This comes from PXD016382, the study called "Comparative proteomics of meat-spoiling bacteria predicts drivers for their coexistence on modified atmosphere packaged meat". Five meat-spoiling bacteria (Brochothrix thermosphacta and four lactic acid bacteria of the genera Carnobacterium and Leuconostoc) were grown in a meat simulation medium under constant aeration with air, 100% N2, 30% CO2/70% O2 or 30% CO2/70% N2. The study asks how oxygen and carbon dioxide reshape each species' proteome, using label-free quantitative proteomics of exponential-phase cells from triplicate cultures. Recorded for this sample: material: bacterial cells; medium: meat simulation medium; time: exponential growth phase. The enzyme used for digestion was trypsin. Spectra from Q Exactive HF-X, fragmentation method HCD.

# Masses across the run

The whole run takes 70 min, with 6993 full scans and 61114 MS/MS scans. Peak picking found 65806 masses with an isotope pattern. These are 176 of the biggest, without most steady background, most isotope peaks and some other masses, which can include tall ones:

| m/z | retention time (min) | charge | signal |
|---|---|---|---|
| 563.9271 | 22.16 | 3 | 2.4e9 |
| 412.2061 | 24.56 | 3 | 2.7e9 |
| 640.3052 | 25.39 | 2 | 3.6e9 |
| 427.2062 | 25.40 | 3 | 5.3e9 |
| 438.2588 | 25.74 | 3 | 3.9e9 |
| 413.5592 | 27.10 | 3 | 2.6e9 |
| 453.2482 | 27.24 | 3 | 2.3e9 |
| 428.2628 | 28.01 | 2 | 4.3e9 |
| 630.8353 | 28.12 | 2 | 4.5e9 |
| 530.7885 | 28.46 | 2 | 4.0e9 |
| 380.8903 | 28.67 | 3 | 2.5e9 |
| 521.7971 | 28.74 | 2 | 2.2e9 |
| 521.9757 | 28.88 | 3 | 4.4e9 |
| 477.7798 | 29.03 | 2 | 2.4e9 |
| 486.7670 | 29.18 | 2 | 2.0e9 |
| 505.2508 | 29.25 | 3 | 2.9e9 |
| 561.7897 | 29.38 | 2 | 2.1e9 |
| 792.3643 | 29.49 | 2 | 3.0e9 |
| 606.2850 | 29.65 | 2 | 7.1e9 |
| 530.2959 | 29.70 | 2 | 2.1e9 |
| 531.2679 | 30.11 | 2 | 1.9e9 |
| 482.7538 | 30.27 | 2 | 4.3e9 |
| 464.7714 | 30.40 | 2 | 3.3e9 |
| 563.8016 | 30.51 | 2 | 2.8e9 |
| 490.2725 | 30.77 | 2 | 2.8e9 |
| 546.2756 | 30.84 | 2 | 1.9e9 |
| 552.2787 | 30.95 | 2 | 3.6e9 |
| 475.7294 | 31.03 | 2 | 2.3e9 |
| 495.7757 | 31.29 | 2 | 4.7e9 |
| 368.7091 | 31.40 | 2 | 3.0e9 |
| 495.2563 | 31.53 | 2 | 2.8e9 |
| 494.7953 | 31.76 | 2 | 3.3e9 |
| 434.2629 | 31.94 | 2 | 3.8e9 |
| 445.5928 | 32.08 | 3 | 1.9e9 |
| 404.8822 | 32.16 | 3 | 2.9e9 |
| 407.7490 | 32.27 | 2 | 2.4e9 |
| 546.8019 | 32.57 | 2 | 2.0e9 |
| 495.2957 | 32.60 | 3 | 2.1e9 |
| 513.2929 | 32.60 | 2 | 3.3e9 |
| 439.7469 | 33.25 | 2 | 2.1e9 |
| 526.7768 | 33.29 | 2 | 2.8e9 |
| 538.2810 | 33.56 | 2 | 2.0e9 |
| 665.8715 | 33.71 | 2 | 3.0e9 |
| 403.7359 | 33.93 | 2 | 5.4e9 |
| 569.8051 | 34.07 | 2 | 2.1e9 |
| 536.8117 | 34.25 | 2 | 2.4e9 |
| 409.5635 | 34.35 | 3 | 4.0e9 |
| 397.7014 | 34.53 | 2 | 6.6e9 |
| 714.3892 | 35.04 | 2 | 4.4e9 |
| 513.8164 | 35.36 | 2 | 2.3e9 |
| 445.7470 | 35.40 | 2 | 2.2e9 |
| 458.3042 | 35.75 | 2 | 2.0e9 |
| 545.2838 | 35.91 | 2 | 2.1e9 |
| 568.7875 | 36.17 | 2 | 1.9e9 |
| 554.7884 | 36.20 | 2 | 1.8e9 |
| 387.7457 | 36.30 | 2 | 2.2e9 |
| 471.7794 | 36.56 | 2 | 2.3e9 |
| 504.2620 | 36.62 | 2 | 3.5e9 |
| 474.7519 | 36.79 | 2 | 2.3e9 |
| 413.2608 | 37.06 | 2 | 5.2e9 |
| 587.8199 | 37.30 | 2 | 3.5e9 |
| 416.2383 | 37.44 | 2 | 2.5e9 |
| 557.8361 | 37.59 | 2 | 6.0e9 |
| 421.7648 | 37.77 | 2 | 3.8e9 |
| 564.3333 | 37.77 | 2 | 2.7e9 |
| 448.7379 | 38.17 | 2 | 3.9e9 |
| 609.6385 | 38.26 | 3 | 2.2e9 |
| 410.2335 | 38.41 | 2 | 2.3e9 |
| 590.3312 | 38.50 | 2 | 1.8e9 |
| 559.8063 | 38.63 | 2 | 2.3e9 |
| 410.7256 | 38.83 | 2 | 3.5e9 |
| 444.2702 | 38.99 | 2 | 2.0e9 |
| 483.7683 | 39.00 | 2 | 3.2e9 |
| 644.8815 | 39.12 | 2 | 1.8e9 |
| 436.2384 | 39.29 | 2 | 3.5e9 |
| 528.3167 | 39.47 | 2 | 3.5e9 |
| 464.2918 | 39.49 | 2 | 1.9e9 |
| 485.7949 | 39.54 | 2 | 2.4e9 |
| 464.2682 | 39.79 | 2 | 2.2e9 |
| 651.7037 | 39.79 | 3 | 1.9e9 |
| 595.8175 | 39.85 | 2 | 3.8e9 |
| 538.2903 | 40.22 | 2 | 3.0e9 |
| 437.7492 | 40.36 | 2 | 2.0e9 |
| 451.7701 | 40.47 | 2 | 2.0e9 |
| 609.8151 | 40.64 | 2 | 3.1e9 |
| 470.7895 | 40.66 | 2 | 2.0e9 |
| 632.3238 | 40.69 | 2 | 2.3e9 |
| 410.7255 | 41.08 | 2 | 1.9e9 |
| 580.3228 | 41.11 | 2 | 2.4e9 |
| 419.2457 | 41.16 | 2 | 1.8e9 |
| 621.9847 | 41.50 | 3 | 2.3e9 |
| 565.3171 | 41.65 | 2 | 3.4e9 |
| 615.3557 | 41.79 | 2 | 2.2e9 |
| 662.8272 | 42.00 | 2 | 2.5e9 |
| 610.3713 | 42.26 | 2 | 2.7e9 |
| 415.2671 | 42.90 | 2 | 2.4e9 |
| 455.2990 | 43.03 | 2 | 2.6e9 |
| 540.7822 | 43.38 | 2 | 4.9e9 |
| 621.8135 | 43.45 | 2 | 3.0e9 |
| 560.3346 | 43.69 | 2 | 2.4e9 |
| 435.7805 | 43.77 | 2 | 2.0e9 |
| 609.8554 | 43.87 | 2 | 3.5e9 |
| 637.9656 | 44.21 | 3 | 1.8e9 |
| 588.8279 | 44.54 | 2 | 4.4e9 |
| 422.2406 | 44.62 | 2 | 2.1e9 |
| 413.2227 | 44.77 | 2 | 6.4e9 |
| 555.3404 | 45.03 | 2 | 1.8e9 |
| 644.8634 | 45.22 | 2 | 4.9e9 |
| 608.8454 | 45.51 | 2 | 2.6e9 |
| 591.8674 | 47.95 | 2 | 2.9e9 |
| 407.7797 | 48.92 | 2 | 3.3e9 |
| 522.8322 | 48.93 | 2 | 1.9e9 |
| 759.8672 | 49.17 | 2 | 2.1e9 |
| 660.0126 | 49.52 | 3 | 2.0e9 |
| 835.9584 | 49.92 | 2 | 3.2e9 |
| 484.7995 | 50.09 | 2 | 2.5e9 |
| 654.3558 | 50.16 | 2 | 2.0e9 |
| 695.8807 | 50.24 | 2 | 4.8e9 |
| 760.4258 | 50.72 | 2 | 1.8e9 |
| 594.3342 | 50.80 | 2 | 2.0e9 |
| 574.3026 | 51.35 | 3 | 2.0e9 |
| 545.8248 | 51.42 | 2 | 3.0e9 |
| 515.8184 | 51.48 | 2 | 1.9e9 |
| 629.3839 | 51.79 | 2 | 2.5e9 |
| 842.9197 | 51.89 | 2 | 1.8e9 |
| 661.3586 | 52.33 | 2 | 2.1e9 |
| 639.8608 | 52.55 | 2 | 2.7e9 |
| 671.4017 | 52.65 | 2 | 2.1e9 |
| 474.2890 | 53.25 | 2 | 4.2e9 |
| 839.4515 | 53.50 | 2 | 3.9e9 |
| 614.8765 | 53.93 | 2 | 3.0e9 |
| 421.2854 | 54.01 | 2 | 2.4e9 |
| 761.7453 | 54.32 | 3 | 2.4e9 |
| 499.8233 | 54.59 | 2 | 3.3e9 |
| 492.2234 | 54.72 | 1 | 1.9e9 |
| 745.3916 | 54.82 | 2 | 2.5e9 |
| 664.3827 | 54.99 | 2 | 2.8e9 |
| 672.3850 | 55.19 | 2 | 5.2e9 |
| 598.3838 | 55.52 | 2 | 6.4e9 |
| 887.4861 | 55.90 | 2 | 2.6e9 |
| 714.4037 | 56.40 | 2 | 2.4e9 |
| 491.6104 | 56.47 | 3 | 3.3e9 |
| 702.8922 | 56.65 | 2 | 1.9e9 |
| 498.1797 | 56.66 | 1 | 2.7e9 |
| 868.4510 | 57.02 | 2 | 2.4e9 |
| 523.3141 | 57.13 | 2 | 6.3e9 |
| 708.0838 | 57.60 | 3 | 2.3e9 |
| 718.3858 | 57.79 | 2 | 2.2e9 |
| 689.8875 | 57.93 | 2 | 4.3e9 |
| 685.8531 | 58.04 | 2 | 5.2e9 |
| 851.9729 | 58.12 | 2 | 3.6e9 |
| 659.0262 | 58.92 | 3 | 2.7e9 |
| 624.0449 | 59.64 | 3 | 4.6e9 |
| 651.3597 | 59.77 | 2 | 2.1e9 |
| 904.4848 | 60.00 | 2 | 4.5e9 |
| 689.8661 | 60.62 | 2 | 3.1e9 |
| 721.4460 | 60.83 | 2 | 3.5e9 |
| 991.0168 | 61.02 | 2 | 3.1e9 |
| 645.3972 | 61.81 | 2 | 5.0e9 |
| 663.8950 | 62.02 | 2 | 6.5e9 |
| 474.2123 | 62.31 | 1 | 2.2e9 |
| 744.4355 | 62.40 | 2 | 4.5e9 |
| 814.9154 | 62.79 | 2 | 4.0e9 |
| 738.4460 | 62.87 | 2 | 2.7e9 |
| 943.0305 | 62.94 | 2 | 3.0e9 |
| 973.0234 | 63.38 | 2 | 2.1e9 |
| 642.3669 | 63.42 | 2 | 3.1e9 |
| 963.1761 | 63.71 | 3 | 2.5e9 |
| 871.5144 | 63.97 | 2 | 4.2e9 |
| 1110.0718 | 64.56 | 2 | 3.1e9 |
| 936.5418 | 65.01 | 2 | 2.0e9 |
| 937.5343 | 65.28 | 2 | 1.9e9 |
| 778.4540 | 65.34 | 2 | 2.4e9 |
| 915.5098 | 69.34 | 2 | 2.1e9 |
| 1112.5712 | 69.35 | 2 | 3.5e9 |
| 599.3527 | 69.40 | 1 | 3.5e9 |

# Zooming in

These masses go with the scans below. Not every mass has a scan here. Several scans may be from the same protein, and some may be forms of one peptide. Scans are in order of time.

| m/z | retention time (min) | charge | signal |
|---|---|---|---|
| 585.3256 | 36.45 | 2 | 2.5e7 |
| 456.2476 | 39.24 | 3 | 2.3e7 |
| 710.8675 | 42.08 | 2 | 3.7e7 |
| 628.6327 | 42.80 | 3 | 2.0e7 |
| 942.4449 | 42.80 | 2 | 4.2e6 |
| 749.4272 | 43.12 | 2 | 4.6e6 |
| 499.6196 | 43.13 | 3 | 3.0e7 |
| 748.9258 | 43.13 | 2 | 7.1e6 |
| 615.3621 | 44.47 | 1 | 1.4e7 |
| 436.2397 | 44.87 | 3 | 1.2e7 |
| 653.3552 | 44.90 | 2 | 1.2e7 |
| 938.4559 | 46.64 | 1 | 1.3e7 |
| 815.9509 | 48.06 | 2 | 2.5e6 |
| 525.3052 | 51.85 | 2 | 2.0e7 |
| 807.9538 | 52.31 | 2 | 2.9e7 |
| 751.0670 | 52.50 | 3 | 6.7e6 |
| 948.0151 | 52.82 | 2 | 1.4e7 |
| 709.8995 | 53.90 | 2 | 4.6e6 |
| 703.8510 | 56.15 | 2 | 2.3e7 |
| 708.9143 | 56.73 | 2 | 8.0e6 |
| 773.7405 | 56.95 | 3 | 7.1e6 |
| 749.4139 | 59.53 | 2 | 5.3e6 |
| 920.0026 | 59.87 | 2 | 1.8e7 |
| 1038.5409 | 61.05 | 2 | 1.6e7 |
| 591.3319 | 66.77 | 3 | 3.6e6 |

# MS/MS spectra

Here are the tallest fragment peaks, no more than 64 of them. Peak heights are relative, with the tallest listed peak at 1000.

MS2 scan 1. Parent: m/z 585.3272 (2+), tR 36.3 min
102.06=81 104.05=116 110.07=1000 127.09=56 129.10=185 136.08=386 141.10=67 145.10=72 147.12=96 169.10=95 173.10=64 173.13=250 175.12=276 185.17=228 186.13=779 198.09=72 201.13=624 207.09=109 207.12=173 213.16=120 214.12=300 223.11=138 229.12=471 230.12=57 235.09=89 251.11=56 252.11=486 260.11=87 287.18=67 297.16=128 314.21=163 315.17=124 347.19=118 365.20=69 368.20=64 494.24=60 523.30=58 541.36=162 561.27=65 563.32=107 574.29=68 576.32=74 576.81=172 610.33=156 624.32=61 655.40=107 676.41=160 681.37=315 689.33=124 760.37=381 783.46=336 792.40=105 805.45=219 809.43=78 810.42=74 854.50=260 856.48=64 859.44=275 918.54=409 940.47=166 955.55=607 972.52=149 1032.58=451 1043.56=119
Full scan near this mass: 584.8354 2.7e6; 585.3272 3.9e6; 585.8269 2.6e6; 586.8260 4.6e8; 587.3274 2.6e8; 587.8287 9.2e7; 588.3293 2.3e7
Leading candidate: HNLELTSSIR
Est. probability: 99%
Other candidates: none in contention
Marked peaks:
102.06: imm(E)
110.07: imm(H)
175.12: y1
235.09: b2-NH3
252.11: b2
347.19: b3-H2O
365.20: b3
494.24: b4
563.32: y5
576.32: p-H2O++
576.81: p-NH3++
676.41: y6
805.45: y7
918.54: y8
1032.58: y9
Probable second peptide in the scan: NVTAGANPVGIR/2 at m/z 584.83, with b2 214.12, b3 315.17, y5 541.36, y6 655.40, y8 783.46, y9 854.50, y10 955.55

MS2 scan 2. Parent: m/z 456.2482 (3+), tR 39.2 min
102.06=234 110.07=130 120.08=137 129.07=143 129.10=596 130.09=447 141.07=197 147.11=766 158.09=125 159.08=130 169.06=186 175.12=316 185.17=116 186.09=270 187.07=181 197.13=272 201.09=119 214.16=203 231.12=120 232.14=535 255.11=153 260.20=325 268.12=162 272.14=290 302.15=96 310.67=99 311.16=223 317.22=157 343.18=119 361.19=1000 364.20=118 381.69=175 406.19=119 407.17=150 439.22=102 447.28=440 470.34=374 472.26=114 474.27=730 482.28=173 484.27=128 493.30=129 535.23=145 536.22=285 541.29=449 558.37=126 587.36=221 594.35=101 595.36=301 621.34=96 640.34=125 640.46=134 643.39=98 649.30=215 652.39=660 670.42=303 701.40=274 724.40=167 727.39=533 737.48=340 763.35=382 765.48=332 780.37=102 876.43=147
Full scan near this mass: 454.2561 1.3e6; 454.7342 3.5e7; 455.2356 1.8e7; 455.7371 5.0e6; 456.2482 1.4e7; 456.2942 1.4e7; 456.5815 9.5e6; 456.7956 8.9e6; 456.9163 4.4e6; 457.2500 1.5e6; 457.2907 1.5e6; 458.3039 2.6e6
Leading candidate: QGTHEINLLEGR
Est. probability: 99%
Other candidates: none in contention
Marked peaks:
102.06: imm(E)
110.07: imm(H)
158.09: a2
169.06: b2-NH3
175.12: y1
186.09: b2
232.14: y2
268.12: b5-H2O++
343.18: y3-H2O
361.19: y3
381.69: b7-H2O++
406.19: b4-H2O
407.17: b4-NH3
474.27: y4
535.23: b5-H2O
536.22: b5-NH3
587.36: y5
649.30: b6-NH3
701.40: y6
763.35: b7-NH3
780.37: b7
876.43: b8-NH3

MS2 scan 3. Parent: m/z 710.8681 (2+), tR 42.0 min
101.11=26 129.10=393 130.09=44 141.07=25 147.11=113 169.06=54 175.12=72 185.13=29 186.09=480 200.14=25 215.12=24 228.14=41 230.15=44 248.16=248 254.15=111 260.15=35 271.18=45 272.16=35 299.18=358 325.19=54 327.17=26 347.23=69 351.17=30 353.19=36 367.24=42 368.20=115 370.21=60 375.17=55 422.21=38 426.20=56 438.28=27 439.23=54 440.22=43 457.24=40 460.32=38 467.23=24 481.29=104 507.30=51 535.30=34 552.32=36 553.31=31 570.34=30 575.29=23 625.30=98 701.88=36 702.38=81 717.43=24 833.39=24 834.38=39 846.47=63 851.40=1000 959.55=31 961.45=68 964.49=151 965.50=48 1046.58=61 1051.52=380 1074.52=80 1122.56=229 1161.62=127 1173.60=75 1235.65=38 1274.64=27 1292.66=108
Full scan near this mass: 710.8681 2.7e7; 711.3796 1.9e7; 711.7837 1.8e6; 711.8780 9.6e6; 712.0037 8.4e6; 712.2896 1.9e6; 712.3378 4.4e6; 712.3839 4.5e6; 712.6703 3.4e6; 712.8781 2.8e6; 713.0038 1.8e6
Leading candidate: ANLASLPEGTYER
Est. probability: 99%
Other candidates: none in contention
Marked peaks:
169.06: b2-NH3
175.12: y1
185.13: internal LA
186.09: b2
200.14: internal NL-CO
228.14: internal NL
254.15: internal LAS-H2O
271.18: a3
272.16: internal LAS
299.18: b3
353.19: b4-NH3
370.21: b4
426.20: y7++
439.23: b5-H2O
440.22: b5-NH3
457.24: b5
467.23: y3
552.32: b6-H2O
553.31: b6-NH3
570.34: b6
625.30: y5
833.39: y7-H2O
834.38: y7-NH3
851.40: y7
964.49: y8
1051.52: y9
1122.56: y10
1235.65: y11
Probable second peptide in the scan: KMDSLEQELVTK/2 at m/z 710.88, with y1 147.11, y2 248.16, b2 260.15, y3 347.23, b3 375.17, y4 460.32, b5 575.29, y6 717.43, y7 846.47, y8 959.55, b8 961.45, y9 1046.58, b9 1074.52, y10 1161.62, b10 1173.60, b11 1274.64, y11 1292.66

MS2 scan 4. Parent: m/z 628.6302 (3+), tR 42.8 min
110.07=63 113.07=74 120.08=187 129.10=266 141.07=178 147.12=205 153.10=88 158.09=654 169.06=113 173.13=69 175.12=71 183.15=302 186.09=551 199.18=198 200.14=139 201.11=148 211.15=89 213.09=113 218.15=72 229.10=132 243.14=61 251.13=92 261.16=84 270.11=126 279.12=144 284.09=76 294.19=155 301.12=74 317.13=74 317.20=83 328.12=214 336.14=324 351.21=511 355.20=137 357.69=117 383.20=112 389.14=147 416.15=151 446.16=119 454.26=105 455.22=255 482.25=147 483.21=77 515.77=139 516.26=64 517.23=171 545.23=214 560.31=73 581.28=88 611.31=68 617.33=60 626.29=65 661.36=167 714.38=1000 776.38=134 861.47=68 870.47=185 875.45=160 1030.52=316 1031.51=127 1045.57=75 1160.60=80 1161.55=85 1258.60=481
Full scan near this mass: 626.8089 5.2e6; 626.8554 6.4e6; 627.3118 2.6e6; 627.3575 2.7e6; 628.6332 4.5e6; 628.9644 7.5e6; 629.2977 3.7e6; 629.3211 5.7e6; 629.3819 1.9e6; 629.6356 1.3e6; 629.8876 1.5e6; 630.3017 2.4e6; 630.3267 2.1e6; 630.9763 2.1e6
Leading candidate: NADDPIPMC(cam)GVPYHAAR
Est. probability: 99%
Other candidates: none in contention
Marked peaks:
110.07: imm(H)
158.09: a2
169.06: b2-NH3
175.12: y1
186.09: b2
284.09: b3-NH3
301.12: b3
317.13: internal C(cam)GV
317.20: y3
328.12: internal DDP
357.69: y6++
389.14: internal PMC(cam)
416.15: b4
446.16: internal PMC(cam)G
454.26: y4
545.23: internal PMC(cam)GV
581.28: y10++
617.33: y5
626.29: b6
714.38: y6
870.47: y8
1161.55: y10
1258.60: y11
Probable second peptide in the scan: LISC(cam)HLGNGASITAIDGGK/3 at m/z 628.67, with y1 147.12, y3 261.16, y6 560.31, b5 611.31, y7 661.36

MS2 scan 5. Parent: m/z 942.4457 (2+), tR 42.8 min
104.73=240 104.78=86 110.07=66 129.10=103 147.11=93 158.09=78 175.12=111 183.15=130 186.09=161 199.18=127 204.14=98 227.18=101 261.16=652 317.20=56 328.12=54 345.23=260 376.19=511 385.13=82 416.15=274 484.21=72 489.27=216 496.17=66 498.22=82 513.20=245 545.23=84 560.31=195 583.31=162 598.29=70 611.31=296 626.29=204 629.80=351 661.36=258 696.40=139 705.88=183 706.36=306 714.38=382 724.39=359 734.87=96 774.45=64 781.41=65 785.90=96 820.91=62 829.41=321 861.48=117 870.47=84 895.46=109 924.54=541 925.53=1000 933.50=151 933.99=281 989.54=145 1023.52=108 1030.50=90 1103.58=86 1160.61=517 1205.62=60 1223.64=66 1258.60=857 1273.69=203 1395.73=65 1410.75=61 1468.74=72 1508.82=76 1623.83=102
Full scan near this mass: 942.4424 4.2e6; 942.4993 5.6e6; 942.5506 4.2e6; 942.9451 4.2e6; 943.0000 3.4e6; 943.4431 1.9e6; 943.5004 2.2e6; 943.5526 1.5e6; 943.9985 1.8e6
Same neutral mass as scan 4, in a different charge state and at about the same time. Shared peaks include that scan's b2, b4, b6, y1, y3, y6, y8 and y11.
Leading candidate: NADDPIPMC(cam)GVPYHAAR
Est. probability: 99%
Other candidates: none in contention
Marked peaks:
110.07: imm(H)
158.09: a2
175.12: y1
186.09: b2
317.20: y3
328.12: internal DDP
416.15: b4
496.17: b5-NH3
513.20: b5
545.23: internal PMC(cam)GV
598.29: a6
626.29: b6
629.80: y11++
714.38: y6
734.87: y13++
870.47: y8
1030.50: y9
1258.60: y11
1468.74: y13
Probable second peptide in the scan: LISC(cam)HLGNGASITAIDGGK/2 at m/z 942.50, with y1 147.11, y2 204.14, b2 227.18, y3 261.16, y4 376.19, y5 489.27, y6 560.31, b5 611.31, y7 661.36, b6 724.39, y8 774.45, b7 781.41, y9 861.48, b8 895.46, y11 989.54, b10 1023.52, y12 1103.58, y13 1160.61, b12 1223.64, y14 1273.69, b14 1395.73, y15 1410.75, b15 1508.82, b16 1623.83

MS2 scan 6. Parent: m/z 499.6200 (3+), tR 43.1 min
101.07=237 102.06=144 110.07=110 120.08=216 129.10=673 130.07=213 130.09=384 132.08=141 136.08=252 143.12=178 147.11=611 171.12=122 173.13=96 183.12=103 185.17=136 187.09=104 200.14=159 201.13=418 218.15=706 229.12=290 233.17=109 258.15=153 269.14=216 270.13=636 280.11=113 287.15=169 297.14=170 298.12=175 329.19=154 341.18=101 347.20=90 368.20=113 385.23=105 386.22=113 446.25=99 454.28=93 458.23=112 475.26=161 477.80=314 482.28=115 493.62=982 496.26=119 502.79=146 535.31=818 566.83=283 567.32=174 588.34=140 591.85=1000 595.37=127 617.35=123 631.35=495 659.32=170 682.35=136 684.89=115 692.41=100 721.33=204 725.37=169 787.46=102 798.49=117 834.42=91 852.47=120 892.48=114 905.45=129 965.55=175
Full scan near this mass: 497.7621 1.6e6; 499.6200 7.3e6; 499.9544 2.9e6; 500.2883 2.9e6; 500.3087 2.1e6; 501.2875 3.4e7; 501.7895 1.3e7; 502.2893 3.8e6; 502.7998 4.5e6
Leading candidate: QWIDRPLIQEAK
Est. probability: 99%
Other candidates: none in contention
Marked peaks:
101.07: a1
102.06: imm(E)
129.10: y1-H2O
130.09: y1-NH3
147.11: y1
200.14: y2-H2O
201.13: y2-NH3
218.15: y2
229.12: internal ID
287.15: a2
297.14: b2-H2O
298.12: b2-NH3
329.19: y3-H2O
341.18: b5-H2O++
347.20: y3
385.23: internal IDR
446.25: b7-H2O++
458.23: y4-NH3
475.26: y4
477.80: y8++
482.28: internal IDRP
493.62: p-H2O+++
502.79: b8-H2O++
535.31: y9++
566.83: b9-H2O++
567.32: b9-NH3++
588.34: y5
591.85: y10++
631.35: b10-H2O++
682.35: b5-NH3
684.89: y11++
798.49: y7
892.48: b7-NH3

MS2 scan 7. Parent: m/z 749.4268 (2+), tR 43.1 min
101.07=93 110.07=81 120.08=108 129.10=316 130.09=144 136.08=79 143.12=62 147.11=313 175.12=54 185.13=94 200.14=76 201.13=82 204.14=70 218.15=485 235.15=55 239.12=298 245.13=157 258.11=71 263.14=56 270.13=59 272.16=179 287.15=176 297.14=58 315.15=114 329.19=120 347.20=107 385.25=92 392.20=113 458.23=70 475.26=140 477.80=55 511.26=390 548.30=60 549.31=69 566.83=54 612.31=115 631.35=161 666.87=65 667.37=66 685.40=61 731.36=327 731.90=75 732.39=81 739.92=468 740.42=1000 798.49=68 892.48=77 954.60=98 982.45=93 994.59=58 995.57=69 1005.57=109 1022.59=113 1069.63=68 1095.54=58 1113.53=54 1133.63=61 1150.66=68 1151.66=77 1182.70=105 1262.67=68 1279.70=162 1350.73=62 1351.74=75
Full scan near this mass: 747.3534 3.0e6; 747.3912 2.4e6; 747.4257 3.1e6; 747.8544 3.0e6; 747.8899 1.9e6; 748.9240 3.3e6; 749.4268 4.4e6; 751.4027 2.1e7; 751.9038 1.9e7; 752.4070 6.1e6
Leading candidate: QWIDRPLIQEAK with an M+1 precursor
Est. probability: 99%
Other candidates: none in contention
Marked peaks:
101.07: a1
129.10: y1-H2O
130.09: y1-NH3
147.11: y1
200.14: y2-H2O
201.13: y2-NH3
218.15: y2
258.11: internal QE
287.15: a2
297.14: b2-H2O
315.15: b2
329.19: y3-H2O
347.20: y3
458.23: y4-NH3
475.26: y4
477.80: y8++
631.35: b10-H2O++
666.87: b11-H2O++
667.37: b11-H2O++ iso1
739.92: p-H2O++
740.42: p-NH3++
798.49: y7
892.48: b7-NH3
994.59: a8
1005.57: b8-NH3
1022.59: b8
1133.63: b9-NH3
1150.66: b9
1151.66: b9 iso1
1182.70: y10
1262.67: b10-NH3
1279.70: b10
1350.73: b11
1351.74: b11 iso1

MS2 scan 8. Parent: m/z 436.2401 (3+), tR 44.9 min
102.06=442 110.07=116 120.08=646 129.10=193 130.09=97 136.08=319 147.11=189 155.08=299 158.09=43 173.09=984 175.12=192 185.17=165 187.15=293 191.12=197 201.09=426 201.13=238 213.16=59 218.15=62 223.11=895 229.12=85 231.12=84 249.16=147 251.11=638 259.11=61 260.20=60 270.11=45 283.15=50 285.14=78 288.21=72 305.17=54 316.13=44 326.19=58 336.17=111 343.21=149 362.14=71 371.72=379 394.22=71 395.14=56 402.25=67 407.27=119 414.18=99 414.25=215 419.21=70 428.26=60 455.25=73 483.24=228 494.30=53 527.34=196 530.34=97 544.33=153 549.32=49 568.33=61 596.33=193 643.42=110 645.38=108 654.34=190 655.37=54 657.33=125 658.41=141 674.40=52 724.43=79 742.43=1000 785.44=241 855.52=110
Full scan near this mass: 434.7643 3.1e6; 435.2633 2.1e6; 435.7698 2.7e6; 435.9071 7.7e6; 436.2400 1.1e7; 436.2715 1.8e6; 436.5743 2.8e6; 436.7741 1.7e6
Leading candidate: AESYIPTHFLK with an M+1 precursor
Est. probability: 99%
Other candidates: none in contention
Marked peaks:
102.06: imm(E)
110.07: imm(H)
120.08: imm(F)
129.10: y1-H2O
130.09: y1-NH3
136.08: imm(Y)
147.11: y1
173.09: a2
201.09: b2
223.11: internal SY-CO
251.11: internal SY
260.20: y2
270.11: b3-H2O
285.14: internal HF
336.17: internal PTH
371.72: y6++
407.27: y3
428.26: y7++
483.24: internal PTHF
544.33: y4
596.33: internal PTHFL
645.38: y5
724.43: y6-H2O
742.43: y6
855.52: y7

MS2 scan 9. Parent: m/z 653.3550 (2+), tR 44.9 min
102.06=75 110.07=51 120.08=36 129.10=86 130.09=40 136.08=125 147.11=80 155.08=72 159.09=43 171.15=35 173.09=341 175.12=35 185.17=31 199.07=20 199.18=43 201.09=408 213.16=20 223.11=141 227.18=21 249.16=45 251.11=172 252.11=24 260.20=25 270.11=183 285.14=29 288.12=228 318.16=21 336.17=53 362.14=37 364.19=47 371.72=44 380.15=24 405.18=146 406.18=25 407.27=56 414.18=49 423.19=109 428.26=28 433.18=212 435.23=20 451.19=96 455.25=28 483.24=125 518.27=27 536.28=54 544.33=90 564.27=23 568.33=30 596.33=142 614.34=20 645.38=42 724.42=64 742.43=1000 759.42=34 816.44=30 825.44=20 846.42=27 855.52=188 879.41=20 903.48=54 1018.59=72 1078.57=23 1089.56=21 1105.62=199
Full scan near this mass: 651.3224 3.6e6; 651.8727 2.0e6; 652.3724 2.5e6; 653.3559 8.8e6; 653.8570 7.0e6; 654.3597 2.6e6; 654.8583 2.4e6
Leading candidate: AESYIPTHFLK
Est. probability: 99%
Other candidates: none in contention
Marked peaks:
102.06: imm(E)
110.07: imm(H)
120.08: imm(F)
129.10: y1-H2O
130.09: y1-NH3
136.08: imm(Y)
147.11: y1
173.09: a2
201.09: b2
223.11: internal SY-CO
251.11: internal SY
260.20: y2
270.11: b3-H2O
285.14: internal HF
288.12: b3
336.17: internal PTH
362.14: internal ESY-H2O
364.19: internal SYI
371.72: y6++
380.15: internal ESY
407.27: y3
423.19: a4
428.26: y7++
433.18: b4-H2O
451.19: b4
483.24: internal PTHF
536.28: a5
544.33: y4
564.27: b5
596.33: internal PTHFL
645.38: y5
724.42: y6-H2O
742.43: y6
855.52: y7
1018.59: y8
1105.62: y9

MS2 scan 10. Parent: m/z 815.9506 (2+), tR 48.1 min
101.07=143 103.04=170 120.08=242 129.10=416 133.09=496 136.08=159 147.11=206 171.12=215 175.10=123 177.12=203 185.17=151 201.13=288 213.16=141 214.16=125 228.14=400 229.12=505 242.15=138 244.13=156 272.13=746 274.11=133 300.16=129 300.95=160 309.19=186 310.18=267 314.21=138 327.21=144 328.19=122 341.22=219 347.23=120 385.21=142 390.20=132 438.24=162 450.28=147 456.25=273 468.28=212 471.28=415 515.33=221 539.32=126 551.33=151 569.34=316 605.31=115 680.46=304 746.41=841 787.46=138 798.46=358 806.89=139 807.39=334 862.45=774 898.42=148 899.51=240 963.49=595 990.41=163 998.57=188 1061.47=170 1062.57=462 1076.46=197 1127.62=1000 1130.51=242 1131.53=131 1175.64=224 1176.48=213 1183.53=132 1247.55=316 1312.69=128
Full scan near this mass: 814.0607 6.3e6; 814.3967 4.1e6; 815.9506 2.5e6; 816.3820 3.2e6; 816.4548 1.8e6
Leading candidate: EVVQLVTPGTAIEM(ox)K
Est. probability: 90%
Other candidates: none in contention
Marked peaks:
101.07: imm(Q)
129.10: y1-H2O
147.11: y1
201.13: a2
229.12: b2
310.18: b3-H2O
314.21: internal LVT
327.21: internal VVQ
328.19: b3
341.22: internal VQL
438.24: b4-H2O
456.25: b4
551.33: b5-H2O
569.34: b5
862.45: y8
963.49: y9
998.57: y10-CH4SO
1062.57: y10
1175.64: y11
Probable second peptide in the scan: DGVIADYETTAAM(ox)MK/2 at m/z 816.38, with b3 272.13, b4 385.21, y8 898.42, y11 1247.55

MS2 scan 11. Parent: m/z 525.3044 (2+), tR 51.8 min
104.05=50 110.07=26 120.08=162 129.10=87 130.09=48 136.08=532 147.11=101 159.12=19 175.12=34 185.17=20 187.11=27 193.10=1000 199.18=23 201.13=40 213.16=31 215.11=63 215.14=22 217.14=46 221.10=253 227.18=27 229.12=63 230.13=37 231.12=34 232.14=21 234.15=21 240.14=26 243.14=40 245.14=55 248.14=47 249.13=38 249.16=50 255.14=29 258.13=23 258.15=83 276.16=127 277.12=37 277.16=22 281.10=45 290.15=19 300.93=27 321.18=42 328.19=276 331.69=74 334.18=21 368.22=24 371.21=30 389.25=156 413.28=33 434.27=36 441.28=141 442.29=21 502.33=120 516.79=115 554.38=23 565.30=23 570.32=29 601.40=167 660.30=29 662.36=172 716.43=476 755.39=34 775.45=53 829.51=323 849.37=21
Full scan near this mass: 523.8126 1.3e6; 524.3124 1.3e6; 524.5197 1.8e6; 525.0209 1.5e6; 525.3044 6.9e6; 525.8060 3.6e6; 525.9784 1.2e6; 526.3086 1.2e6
Leading candidate: GYIDVLIEK
Est. probability: 99%
Other candidates: none in contention
Marked peaks:
129.10: y1-H2O
130.09: y1-NH3
136.08: imm(Y)
147.11: y1
185.17: internal VL-CO
187.11: internal DV-CO
193.10: a2
199.18: internal LI-CO
201.13: internal ID-CO
213.16: internal VL
215.11: internal DV
215.14: internal IE-CO
221.10: b2
227.18: internal LI
229.12: internal ID
243.14: internal IE
249.16: internal YI-CO
258.15: y2-H2O
276.16: y2
277.16: internal YI
328.19: internal IDV
334.18: b3
389.25: y3
441.28: internal IDVL
502.33: y4
516.79: p-NH3++
601.40: y5
716.43: y6
829.51: y7

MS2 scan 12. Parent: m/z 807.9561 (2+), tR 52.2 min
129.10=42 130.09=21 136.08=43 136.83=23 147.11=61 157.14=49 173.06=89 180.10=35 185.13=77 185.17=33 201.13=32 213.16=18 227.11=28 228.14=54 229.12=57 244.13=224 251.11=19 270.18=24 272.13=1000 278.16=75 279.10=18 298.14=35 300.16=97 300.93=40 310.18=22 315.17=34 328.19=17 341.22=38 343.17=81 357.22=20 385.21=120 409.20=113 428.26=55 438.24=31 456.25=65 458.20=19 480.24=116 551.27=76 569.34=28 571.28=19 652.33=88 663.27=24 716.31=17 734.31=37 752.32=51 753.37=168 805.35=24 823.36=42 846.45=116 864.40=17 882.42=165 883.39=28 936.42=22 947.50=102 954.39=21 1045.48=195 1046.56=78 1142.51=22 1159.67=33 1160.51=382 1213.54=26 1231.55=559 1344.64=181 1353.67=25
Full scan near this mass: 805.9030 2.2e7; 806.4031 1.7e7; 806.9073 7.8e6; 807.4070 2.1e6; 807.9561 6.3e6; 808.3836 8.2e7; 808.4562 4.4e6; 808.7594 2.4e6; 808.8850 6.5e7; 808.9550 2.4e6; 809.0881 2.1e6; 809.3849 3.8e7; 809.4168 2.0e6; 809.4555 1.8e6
Relative to scan 10, this peptide measures about 15.99 Da lighter. Recurring here: scan 10's b2, b3, b4, b5 and y1. Moved by the same mass: that scan's y8 to 846.45, y9 to 947.50, y10 to 1046.56.
Leading candidate: EVVQLVTPGTAIEMK
Est. probability: 90%
Other candidates: none in contention
Marked peaks:
129.10: y1-H2O
130.09: y1-NH3
147.11: y1
201.13: a2
229.12: b2
278.16: y2
310.18: b3-H2O
328.19: b3
428.26: a4
438.24: b4-H2O
456.25: b4
569.34: b5
846.45: y8
947.50: y9
1046.56: y10
Probable second peptide in the scan: DGVIADYETTAAMMK/2 at m/z 808.38, with b2 173.06, b3 272.13, b4 385.21, y3 409.20, y4 480.24, b6 571.28, y6 652.33, y7 753.37, y8 882.42, y9 1045.48, y10 1160.51, y11 1231.55, y12 1344.64

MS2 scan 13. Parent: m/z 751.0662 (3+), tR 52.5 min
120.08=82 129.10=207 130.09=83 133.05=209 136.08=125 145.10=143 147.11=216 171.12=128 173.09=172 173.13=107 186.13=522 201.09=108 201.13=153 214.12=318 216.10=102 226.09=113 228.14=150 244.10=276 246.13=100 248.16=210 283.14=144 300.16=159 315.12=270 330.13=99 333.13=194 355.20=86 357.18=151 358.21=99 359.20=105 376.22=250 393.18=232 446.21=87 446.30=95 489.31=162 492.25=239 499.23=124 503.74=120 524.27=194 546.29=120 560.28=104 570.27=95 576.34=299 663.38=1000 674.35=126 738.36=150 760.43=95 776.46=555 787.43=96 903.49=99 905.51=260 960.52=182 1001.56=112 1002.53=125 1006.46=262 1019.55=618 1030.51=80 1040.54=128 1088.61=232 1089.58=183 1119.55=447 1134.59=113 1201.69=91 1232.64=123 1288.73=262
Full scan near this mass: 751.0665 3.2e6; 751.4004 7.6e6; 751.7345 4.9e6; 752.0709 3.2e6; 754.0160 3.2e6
Leading candidate: ATC(cam)LTSKEDLINELSSIQTK
Est. probability: 99%
Other candidates: none in contention
Marked peaks:
129.10: y1-H2O
130.09: y1-NH3
133.05: imm(C(cam))
145.10: a2
147.11: y1
173.09: b2
173.13: internal LS-CO
201.13: internal LS
216.10: internal NE-CO
226.09: internal NE-H2O
228.14: internal IN
244.10: internal NE
248.16: y2
315.12: b3-H2O
333.13: b3
357.18: internal INE
358.21: y3-H2O
359.20: y3-NH3
376.22: y3
446.21: b4
489.31: y4
503.74: b9++
560.28: b10++
576.34: y5
663.38: y6
738.36: b13++
776.46: y7
903.49: y16++
905.51: y8
1006.46: b9
1019.55: y9
1119.55: b10
1232.64: b11
Probable second peptide in the scan: NVSLSNDNIVSLVK/2 at m/z 751.43, with b2 214.12, y4 446.30, y10 1088.61, y11 1201.69, y12 1288.73

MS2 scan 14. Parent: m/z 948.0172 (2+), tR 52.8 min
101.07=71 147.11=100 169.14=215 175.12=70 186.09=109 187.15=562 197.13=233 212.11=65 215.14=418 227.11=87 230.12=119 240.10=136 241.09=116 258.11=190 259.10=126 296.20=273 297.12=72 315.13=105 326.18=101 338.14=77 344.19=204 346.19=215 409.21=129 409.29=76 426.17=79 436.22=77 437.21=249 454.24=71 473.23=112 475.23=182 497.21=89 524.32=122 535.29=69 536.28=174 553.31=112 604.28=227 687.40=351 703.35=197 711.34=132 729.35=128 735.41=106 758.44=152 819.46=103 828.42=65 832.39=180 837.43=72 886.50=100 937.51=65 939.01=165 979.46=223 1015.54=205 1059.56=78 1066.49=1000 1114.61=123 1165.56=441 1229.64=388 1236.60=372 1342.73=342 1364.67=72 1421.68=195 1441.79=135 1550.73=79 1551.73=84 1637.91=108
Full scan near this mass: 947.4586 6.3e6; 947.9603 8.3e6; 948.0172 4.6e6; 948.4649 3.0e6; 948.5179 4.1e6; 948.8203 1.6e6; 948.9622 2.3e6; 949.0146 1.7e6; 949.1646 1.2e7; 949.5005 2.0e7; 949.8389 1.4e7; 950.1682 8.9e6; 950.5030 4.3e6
Leading candidate: QEPVVIDVEQAPQMAIK
Est. probability: 99%
Other candidates: none in contention
Marked peaks:
101.07: a1
147.11: y1
230.12: a2
240.10: b2-H2O
241.09: b2-NH3
258.11: b2
296.20: internal PVV
326.18: internal EPV
338.14: b3-NH3
409.29: internal PVVI
436.22: b4-H2O
437.21: b4-NH3
454.24: b4
524.32: internal PVVID
535.29: b5-H2O
536.28: b5-NH3
553.31: b5
687.40: y6
758.44: y7
819.46: y15++
886.50: y8
939.01: p-H2O++
1015.54: y9
1114.61: y10
1229.64: y11
1342.73: y12
1441.79: y13
1637.91: y15
Probable second peptide in the scan: TLEEGQAVSFEVEEGNR/2 at m/z 947.46, with y1 175.12, b2 215.14, b3 344.19, y3 346.19, b4 473.23, y4 475.23, y5 604.28, y6 703.35, b7 729.35, b8 828.42, y7 832.39, y8 979.46, y9 1066.49, y10 1165.56, y11 1236.60, y12 1364.67, y13 1421.68, y14 1550.73

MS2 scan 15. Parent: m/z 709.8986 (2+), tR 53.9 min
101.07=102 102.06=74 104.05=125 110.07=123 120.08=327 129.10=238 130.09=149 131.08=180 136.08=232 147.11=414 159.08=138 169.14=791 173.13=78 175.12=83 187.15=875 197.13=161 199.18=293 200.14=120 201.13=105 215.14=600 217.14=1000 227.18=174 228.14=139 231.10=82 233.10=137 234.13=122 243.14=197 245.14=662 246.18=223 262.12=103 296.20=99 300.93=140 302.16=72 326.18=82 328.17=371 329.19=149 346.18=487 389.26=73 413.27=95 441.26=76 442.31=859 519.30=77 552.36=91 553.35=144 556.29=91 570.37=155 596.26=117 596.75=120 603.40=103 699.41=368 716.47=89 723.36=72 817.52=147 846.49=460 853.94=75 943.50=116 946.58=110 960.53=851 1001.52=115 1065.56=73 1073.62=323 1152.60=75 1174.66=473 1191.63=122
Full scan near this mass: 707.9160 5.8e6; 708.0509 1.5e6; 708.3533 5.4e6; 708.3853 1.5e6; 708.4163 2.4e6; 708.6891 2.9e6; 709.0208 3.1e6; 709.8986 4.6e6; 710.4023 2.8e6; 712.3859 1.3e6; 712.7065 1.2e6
Leading candidate: LMTLNFEQPVVK
Est. probability: 99%
Other candidates: none in contention
Marked peaks:
101.07: imm(Q)
102.06: imm(E)
104.05: imm(M)
120.08: imm(F)
129.10: y1-H2O
130.09: y1-NH3
147.11: y1
169.14: internal PV-CO
187.15: internal TL-CO
197.13: internal PV
200.14: internal LN-CO
215.14: internal TL
217.14: a2
228.14: internal LN
233.10: internal MT
234.13: internal NF-CO
245.14: b2
246.18: y2
262.12: internal NF
296.20: internal PVV
328.17: b3-H2O
329.19: internal TLN
346.18: b3
441.26: b4-H2O
442.31: y4
553.35: y5-NH3
556.29: b5-NH3
570.37: y5
699.41: y6
846.49: y7
943.50: y8-NH3
960.53: y8
1073.62: y9
1174.66: y10

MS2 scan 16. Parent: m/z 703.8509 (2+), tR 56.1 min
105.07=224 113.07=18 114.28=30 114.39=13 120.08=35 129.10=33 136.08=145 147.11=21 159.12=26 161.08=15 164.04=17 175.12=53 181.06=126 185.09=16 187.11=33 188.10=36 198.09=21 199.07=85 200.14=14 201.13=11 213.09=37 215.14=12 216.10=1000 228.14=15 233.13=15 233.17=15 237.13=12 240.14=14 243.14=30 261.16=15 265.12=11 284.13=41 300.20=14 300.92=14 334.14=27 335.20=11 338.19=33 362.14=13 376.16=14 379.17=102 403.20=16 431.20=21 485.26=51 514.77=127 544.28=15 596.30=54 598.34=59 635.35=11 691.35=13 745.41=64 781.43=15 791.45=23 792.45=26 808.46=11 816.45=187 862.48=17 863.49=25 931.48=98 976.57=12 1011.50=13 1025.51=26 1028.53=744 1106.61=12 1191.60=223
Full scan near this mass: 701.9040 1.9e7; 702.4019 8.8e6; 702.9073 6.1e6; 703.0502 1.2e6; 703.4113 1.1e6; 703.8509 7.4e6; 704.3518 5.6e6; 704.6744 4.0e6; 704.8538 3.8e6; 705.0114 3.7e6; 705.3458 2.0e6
Leading candidate: SQYPDAFLFYR
Est. probability: 99%
Other candidates: none in contention
Marked peaks:
120.08: imm(F)
136.08: imm(Y)
175.12: y1
185.09: internal PD-CO
188.10: a2
198.09: b2-H2O
199.07: b2-NH3
213.09: internal PD
216.10: b2
233.17: internal FL-CO
261.16: internal FL
284.13: internal PDA
334.14: internal DAF
338.19: y2
362.14: b3-NH3
376.16: internal YPD
379.17: b3
431.20: internal PDAF
485.26: y3
514.77: y8++
544.28: internal PDAFL
596.30: y9++
598.34: y4
691.35: internal PDAFLF
745.41: y5
816.45: y6
931.48: y7
1011.50: y8-NH3
1028.53: y8
1191.60: y9

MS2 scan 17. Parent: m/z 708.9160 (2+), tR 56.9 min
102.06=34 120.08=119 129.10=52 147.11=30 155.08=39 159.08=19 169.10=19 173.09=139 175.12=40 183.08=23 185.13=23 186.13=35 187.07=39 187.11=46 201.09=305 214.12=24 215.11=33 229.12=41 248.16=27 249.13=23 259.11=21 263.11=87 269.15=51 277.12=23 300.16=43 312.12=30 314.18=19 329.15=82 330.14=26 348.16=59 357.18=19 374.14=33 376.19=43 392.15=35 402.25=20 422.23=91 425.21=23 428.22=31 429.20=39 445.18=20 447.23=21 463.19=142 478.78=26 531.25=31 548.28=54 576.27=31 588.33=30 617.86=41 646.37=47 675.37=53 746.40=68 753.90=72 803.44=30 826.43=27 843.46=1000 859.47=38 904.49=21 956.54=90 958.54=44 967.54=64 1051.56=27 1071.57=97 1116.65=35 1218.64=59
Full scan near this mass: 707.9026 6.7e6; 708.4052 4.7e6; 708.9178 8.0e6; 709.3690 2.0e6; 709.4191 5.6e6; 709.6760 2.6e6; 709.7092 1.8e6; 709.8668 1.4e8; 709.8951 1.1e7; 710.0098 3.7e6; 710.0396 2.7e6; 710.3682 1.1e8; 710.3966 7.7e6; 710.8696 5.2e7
Leading candidate: KGTLLWLLDETK
Est. probability: 55%
Other candidates: anything else (45%)
Marked peaks:
147.11: y1
169.10: b2-NH3
186.13: b2
248.16: y2
904.49: y7

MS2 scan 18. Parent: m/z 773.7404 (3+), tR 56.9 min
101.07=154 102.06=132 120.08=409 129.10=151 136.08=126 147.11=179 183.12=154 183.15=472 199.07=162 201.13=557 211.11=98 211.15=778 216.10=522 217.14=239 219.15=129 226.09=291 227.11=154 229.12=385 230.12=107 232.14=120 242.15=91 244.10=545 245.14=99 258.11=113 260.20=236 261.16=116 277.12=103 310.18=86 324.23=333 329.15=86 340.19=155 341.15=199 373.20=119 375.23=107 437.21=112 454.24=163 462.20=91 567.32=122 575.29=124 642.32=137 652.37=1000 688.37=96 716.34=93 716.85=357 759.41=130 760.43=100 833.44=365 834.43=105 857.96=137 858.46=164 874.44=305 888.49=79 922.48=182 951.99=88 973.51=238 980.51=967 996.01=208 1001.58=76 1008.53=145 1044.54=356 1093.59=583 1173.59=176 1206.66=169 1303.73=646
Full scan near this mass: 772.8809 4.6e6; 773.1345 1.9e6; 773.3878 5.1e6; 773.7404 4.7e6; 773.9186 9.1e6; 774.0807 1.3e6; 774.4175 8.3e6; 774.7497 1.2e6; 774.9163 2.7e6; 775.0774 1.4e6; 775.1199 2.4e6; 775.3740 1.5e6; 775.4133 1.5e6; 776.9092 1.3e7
Leading candidate: EVVFENLDEELLQEELKNK with an M+1 precursor
Est. probability: 98%
Other candidates: none in contention
Marked peaks:
101.07: imm(Q)
102.06: a1
120.08: imm(F)
129.10: y1-H2O
147.11: y1
201.13: a2
211.11: b2-H2O
229.12: b2
261.16: y2
310.18: b3-H2O
760.43: y6
857.96: y14++
858.46: y14++ iso1
888.49: y7
922.48: y15++
996.01: y16++
1001.58: y8

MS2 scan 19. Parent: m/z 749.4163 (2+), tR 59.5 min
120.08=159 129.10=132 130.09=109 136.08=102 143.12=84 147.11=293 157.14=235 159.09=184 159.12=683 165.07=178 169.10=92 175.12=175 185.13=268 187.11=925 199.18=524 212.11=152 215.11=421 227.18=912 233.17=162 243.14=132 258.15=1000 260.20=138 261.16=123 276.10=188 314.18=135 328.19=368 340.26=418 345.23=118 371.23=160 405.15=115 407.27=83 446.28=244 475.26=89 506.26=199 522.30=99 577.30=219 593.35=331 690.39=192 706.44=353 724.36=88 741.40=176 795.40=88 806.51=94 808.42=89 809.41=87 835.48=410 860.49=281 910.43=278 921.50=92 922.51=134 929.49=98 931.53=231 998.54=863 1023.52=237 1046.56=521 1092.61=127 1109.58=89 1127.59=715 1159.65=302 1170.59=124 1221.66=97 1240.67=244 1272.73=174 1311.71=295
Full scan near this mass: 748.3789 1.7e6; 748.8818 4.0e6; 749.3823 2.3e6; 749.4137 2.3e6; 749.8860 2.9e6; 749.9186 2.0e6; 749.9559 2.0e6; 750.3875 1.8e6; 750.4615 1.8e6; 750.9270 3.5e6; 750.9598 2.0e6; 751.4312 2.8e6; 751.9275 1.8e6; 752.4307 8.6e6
Leading candidate: SVALEYELFTAVR
Est. probability: 90%
Other candidates: none in contention
Marked peaks:
120.08: imm(F)
136.08: imm(Y)
157.14: internal AL-CO
159.12: a2
169.10: b2-H2O
175.12: y1
185.13: internal AL
187.11: b2
233.17: internal LF-CO
243.14: internal LE
258.15: b3
261.16: internal LF
314.18: internal ALE
345.23: y3
371.23: b4
446.28: y4
593.35: y5
706.44: y6
835.48: y7
998.54: y8
1109.58: y9-H2O
1127.59: y9
1240.67: y10
1311.71: y11
Probable second peptide in the scan: ILLIDAGLLAGTNSK/2 at m/z 749.95, with y1 147.11, b2 227.18, b3 340.26, y5 506.26, y6 577.30, y7 690.39, y9 860.49, y10 931.53, y11 1046.56, y12 1159.65, y13 1272.73

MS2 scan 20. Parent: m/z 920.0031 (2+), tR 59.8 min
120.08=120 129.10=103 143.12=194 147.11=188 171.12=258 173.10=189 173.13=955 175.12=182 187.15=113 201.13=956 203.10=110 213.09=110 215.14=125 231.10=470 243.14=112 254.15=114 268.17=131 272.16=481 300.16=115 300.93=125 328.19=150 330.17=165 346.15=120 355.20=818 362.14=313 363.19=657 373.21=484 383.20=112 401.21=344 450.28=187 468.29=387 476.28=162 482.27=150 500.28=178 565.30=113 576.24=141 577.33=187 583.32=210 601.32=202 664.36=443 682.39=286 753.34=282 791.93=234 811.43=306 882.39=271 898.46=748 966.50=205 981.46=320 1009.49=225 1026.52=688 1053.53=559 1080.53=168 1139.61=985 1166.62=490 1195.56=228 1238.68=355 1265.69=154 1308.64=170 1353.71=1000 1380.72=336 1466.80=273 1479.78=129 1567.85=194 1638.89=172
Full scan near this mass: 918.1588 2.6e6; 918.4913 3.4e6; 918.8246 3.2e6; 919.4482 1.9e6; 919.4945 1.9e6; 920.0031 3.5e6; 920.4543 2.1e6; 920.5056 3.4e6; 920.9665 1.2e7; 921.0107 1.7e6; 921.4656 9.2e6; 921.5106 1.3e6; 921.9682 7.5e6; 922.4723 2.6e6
Leading candidate: TVATIDVLQSFSTISEK
Est. probability: 99%
Other candidates: none in contention
Marked peaks:
120.08: imm(F)
129.10: y1-H2O
143.12: internal VA-CO
147.11: y1
171.12: internal VA
173.10: internal AT
173.13: a2
187.15: internal TI-CO
201.13: b2
215.14: internal TI
254.15: b3-H2O
272.16: b3
328.19: internal IDV
330.17: internal TID
355.20: b4-H2O
363.19: y3
373.21: b4
401.21: internal ATID
468.29: b5-H2O
476.28: y4
577.33: y5
583.32: b6-H2O
601.32: b6
664.36: y6
682.39: b7-H2O
811.43: y7
898.46: y8
1026.52: y9
1139.61: y10
1238.68: y11
1353.71: y12
1466.80: y13
1567.85: y14
1638.89: y15

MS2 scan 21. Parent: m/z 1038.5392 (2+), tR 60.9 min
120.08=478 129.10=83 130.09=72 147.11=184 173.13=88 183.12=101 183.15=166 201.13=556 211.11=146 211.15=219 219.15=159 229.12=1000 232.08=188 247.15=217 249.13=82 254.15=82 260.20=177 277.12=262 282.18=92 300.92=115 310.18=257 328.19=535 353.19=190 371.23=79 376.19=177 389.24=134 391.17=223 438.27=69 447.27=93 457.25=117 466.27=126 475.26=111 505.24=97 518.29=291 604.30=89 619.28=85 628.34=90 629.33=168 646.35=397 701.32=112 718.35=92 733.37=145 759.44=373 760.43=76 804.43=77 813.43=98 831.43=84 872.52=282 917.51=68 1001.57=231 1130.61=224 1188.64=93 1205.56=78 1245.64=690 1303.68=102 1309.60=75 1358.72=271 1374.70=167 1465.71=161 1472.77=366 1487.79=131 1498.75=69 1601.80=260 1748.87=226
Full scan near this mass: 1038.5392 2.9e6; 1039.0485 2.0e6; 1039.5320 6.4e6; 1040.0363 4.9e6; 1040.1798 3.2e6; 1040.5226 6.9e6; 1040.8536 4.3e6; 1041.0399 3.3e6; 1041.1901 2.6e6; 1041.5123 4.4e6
Leading candidate: EVVFENLDEELLQEELK
Est. probability: 99%
Other candidates: none in contention
Marked peaks:
120.08: imm(F)
129.10: y1-H2O
130.09: y1-NH3
147.11: y1
201.13: a2
211.11: b2-H2O
219.15: internal VF-CO
229.12: b2
247.15: internal VF
249.13: internal FE-CO
260.20: y2
277.12: internal FE
310.18: b3-H2O
328.19: b3
371.23: y3-H2O
376.19: internal VFE
389.24: y3
391.17: internal FEN
447.27: a4
457.25: b4-H2O
475.26: b4
518.29: y4
604.30: b5
628.34: y5-H2O
629.33: y5-NH3
646.35: y5
701.32: b6-NH3
718.35: b6
759.44: y6
813.43: b7-H2O
872.52: y7
1001.57: y8
1130.61: y9
1245.64: y10
1358.72: y11
1472.77: y12
1601.80: y13
1748.87: y14

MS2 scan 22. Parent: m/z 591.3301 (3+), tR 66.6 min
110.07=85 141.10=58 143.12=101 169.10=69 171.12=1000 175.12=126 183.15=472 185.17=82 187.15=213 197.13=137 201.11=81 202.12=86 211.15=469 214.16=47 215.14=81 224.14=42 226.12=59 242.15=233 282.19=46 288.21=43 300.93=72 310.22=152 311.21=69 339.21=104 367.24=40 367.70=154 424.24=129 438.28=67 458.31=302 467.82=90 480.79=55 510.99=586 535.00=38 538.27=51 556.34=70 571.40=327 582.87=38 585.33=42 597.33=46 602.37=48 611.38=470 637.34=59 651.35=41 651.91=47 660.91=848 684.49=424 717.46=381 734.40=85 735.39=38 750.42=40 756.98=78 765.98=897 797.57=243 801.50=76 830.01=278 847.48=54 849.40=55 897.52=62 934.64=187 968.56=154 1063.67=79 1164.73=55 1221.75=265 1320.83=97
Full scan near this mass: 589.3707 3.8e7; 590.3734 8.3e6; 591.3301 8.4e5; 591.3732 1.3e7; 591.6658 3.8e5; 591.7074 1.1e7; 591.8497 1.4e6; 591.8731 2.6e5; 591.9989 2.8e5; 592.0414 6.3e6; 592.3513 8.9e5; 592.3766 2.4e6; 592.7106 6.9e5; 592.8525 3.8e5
Leading candidate: QLIVENLINHFFER
Est. probability: 90%
Other candidates: none in contention
Marked peaks:
110.07: imm(H)
175.12: y1
214.16: a2
224.14: b2-H2O
226.12: y3++
242.15: b2
585.33: p-H2O+++
849.40: y6

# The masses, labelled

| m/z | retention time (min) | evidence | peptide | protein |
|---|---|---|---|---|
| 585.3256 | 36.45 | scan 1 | HNLELTSSIR | mutS |
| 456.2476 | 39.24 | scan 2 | QGTHEINLLEGR | mutS |
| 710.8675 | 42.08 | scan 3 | ANLASLPEGTYER | mutS |
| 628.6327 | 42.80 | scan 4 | NADDPIPMC(cam)GVPYHAAR | mutS |
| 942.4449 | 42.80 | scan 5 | NADDPIPMC(cam)GVPYHAAR | mutS |
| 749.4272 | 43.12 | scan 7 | QWIDRPLIQEAK with an M+1 precursor | mutS |
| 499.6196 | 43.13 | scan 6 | QWIDRPLIQEAK | mutS |
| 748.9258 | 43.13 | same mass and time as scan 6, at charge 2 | QWIDRPLIQEAK | mutS |
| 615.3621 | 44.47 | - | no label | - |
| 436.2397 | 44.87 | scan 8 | AESYIPTHFLK with an M+1 precursor | mutS |
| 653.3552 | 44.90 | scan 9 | AESYIPTHFLK | mutS |
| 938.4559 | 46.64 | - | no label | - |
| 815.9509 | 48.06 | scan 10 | EVVQLVTPGTAIEM(ox)K | mutS |
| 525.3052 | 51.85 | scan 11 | GYIDVLIEK | mutS |
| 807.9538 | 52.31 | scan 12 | EVVQLVTPGTAIEMK | mutS |
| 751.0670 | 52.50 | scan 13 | ATC(cam)LTSKEDLINELSSIQTK | mutS |
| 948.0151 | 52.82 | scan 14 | QEPVVIDVEQAPQMAIK | mutS |
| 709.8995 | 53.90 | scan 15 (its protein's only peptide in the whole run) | LMTLNFEQPVVK | purH (rests on one peptide) |
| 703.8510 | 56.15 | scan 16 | SQYPDAFLFYR | mutS |
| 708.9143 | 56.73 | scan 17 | KGTLLWLLDETK (uncertain) | mutS, if the peptide is right |
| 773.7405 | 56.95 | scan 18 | EVVFENLDEELLQEELKNK with an M+1 precursor | mutS |
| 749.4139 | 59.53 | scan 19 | SVALEYELFTAVR | mutS |
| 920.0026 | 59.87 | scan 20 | TVATIDVLQSFSTISEK | mutS |
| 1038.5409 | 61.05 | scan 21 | EVVFENLDEELLQEELK | mutS |
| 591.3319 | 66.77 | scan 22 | QLIVENLINHFFER | mutS |

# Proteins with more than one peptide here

- Scans 1, 2, 3, 4, 5, 6, 7, 8, 9, 10, 11, 12, 13, 14, 16, 18, 19, 20, 21 and 22: 16 peptides of DNA mismatch repair protein MutS (mutS, A0A2R8A1J0). These scans cover residues 19-29, 58-83, 106-120, 155-193, 247-257, 264-273, 299-310, 315-328, 473-485, 514-526, 542-558, 568-579 and 795-811 of its 872 residues. Scan 17 may belong here too.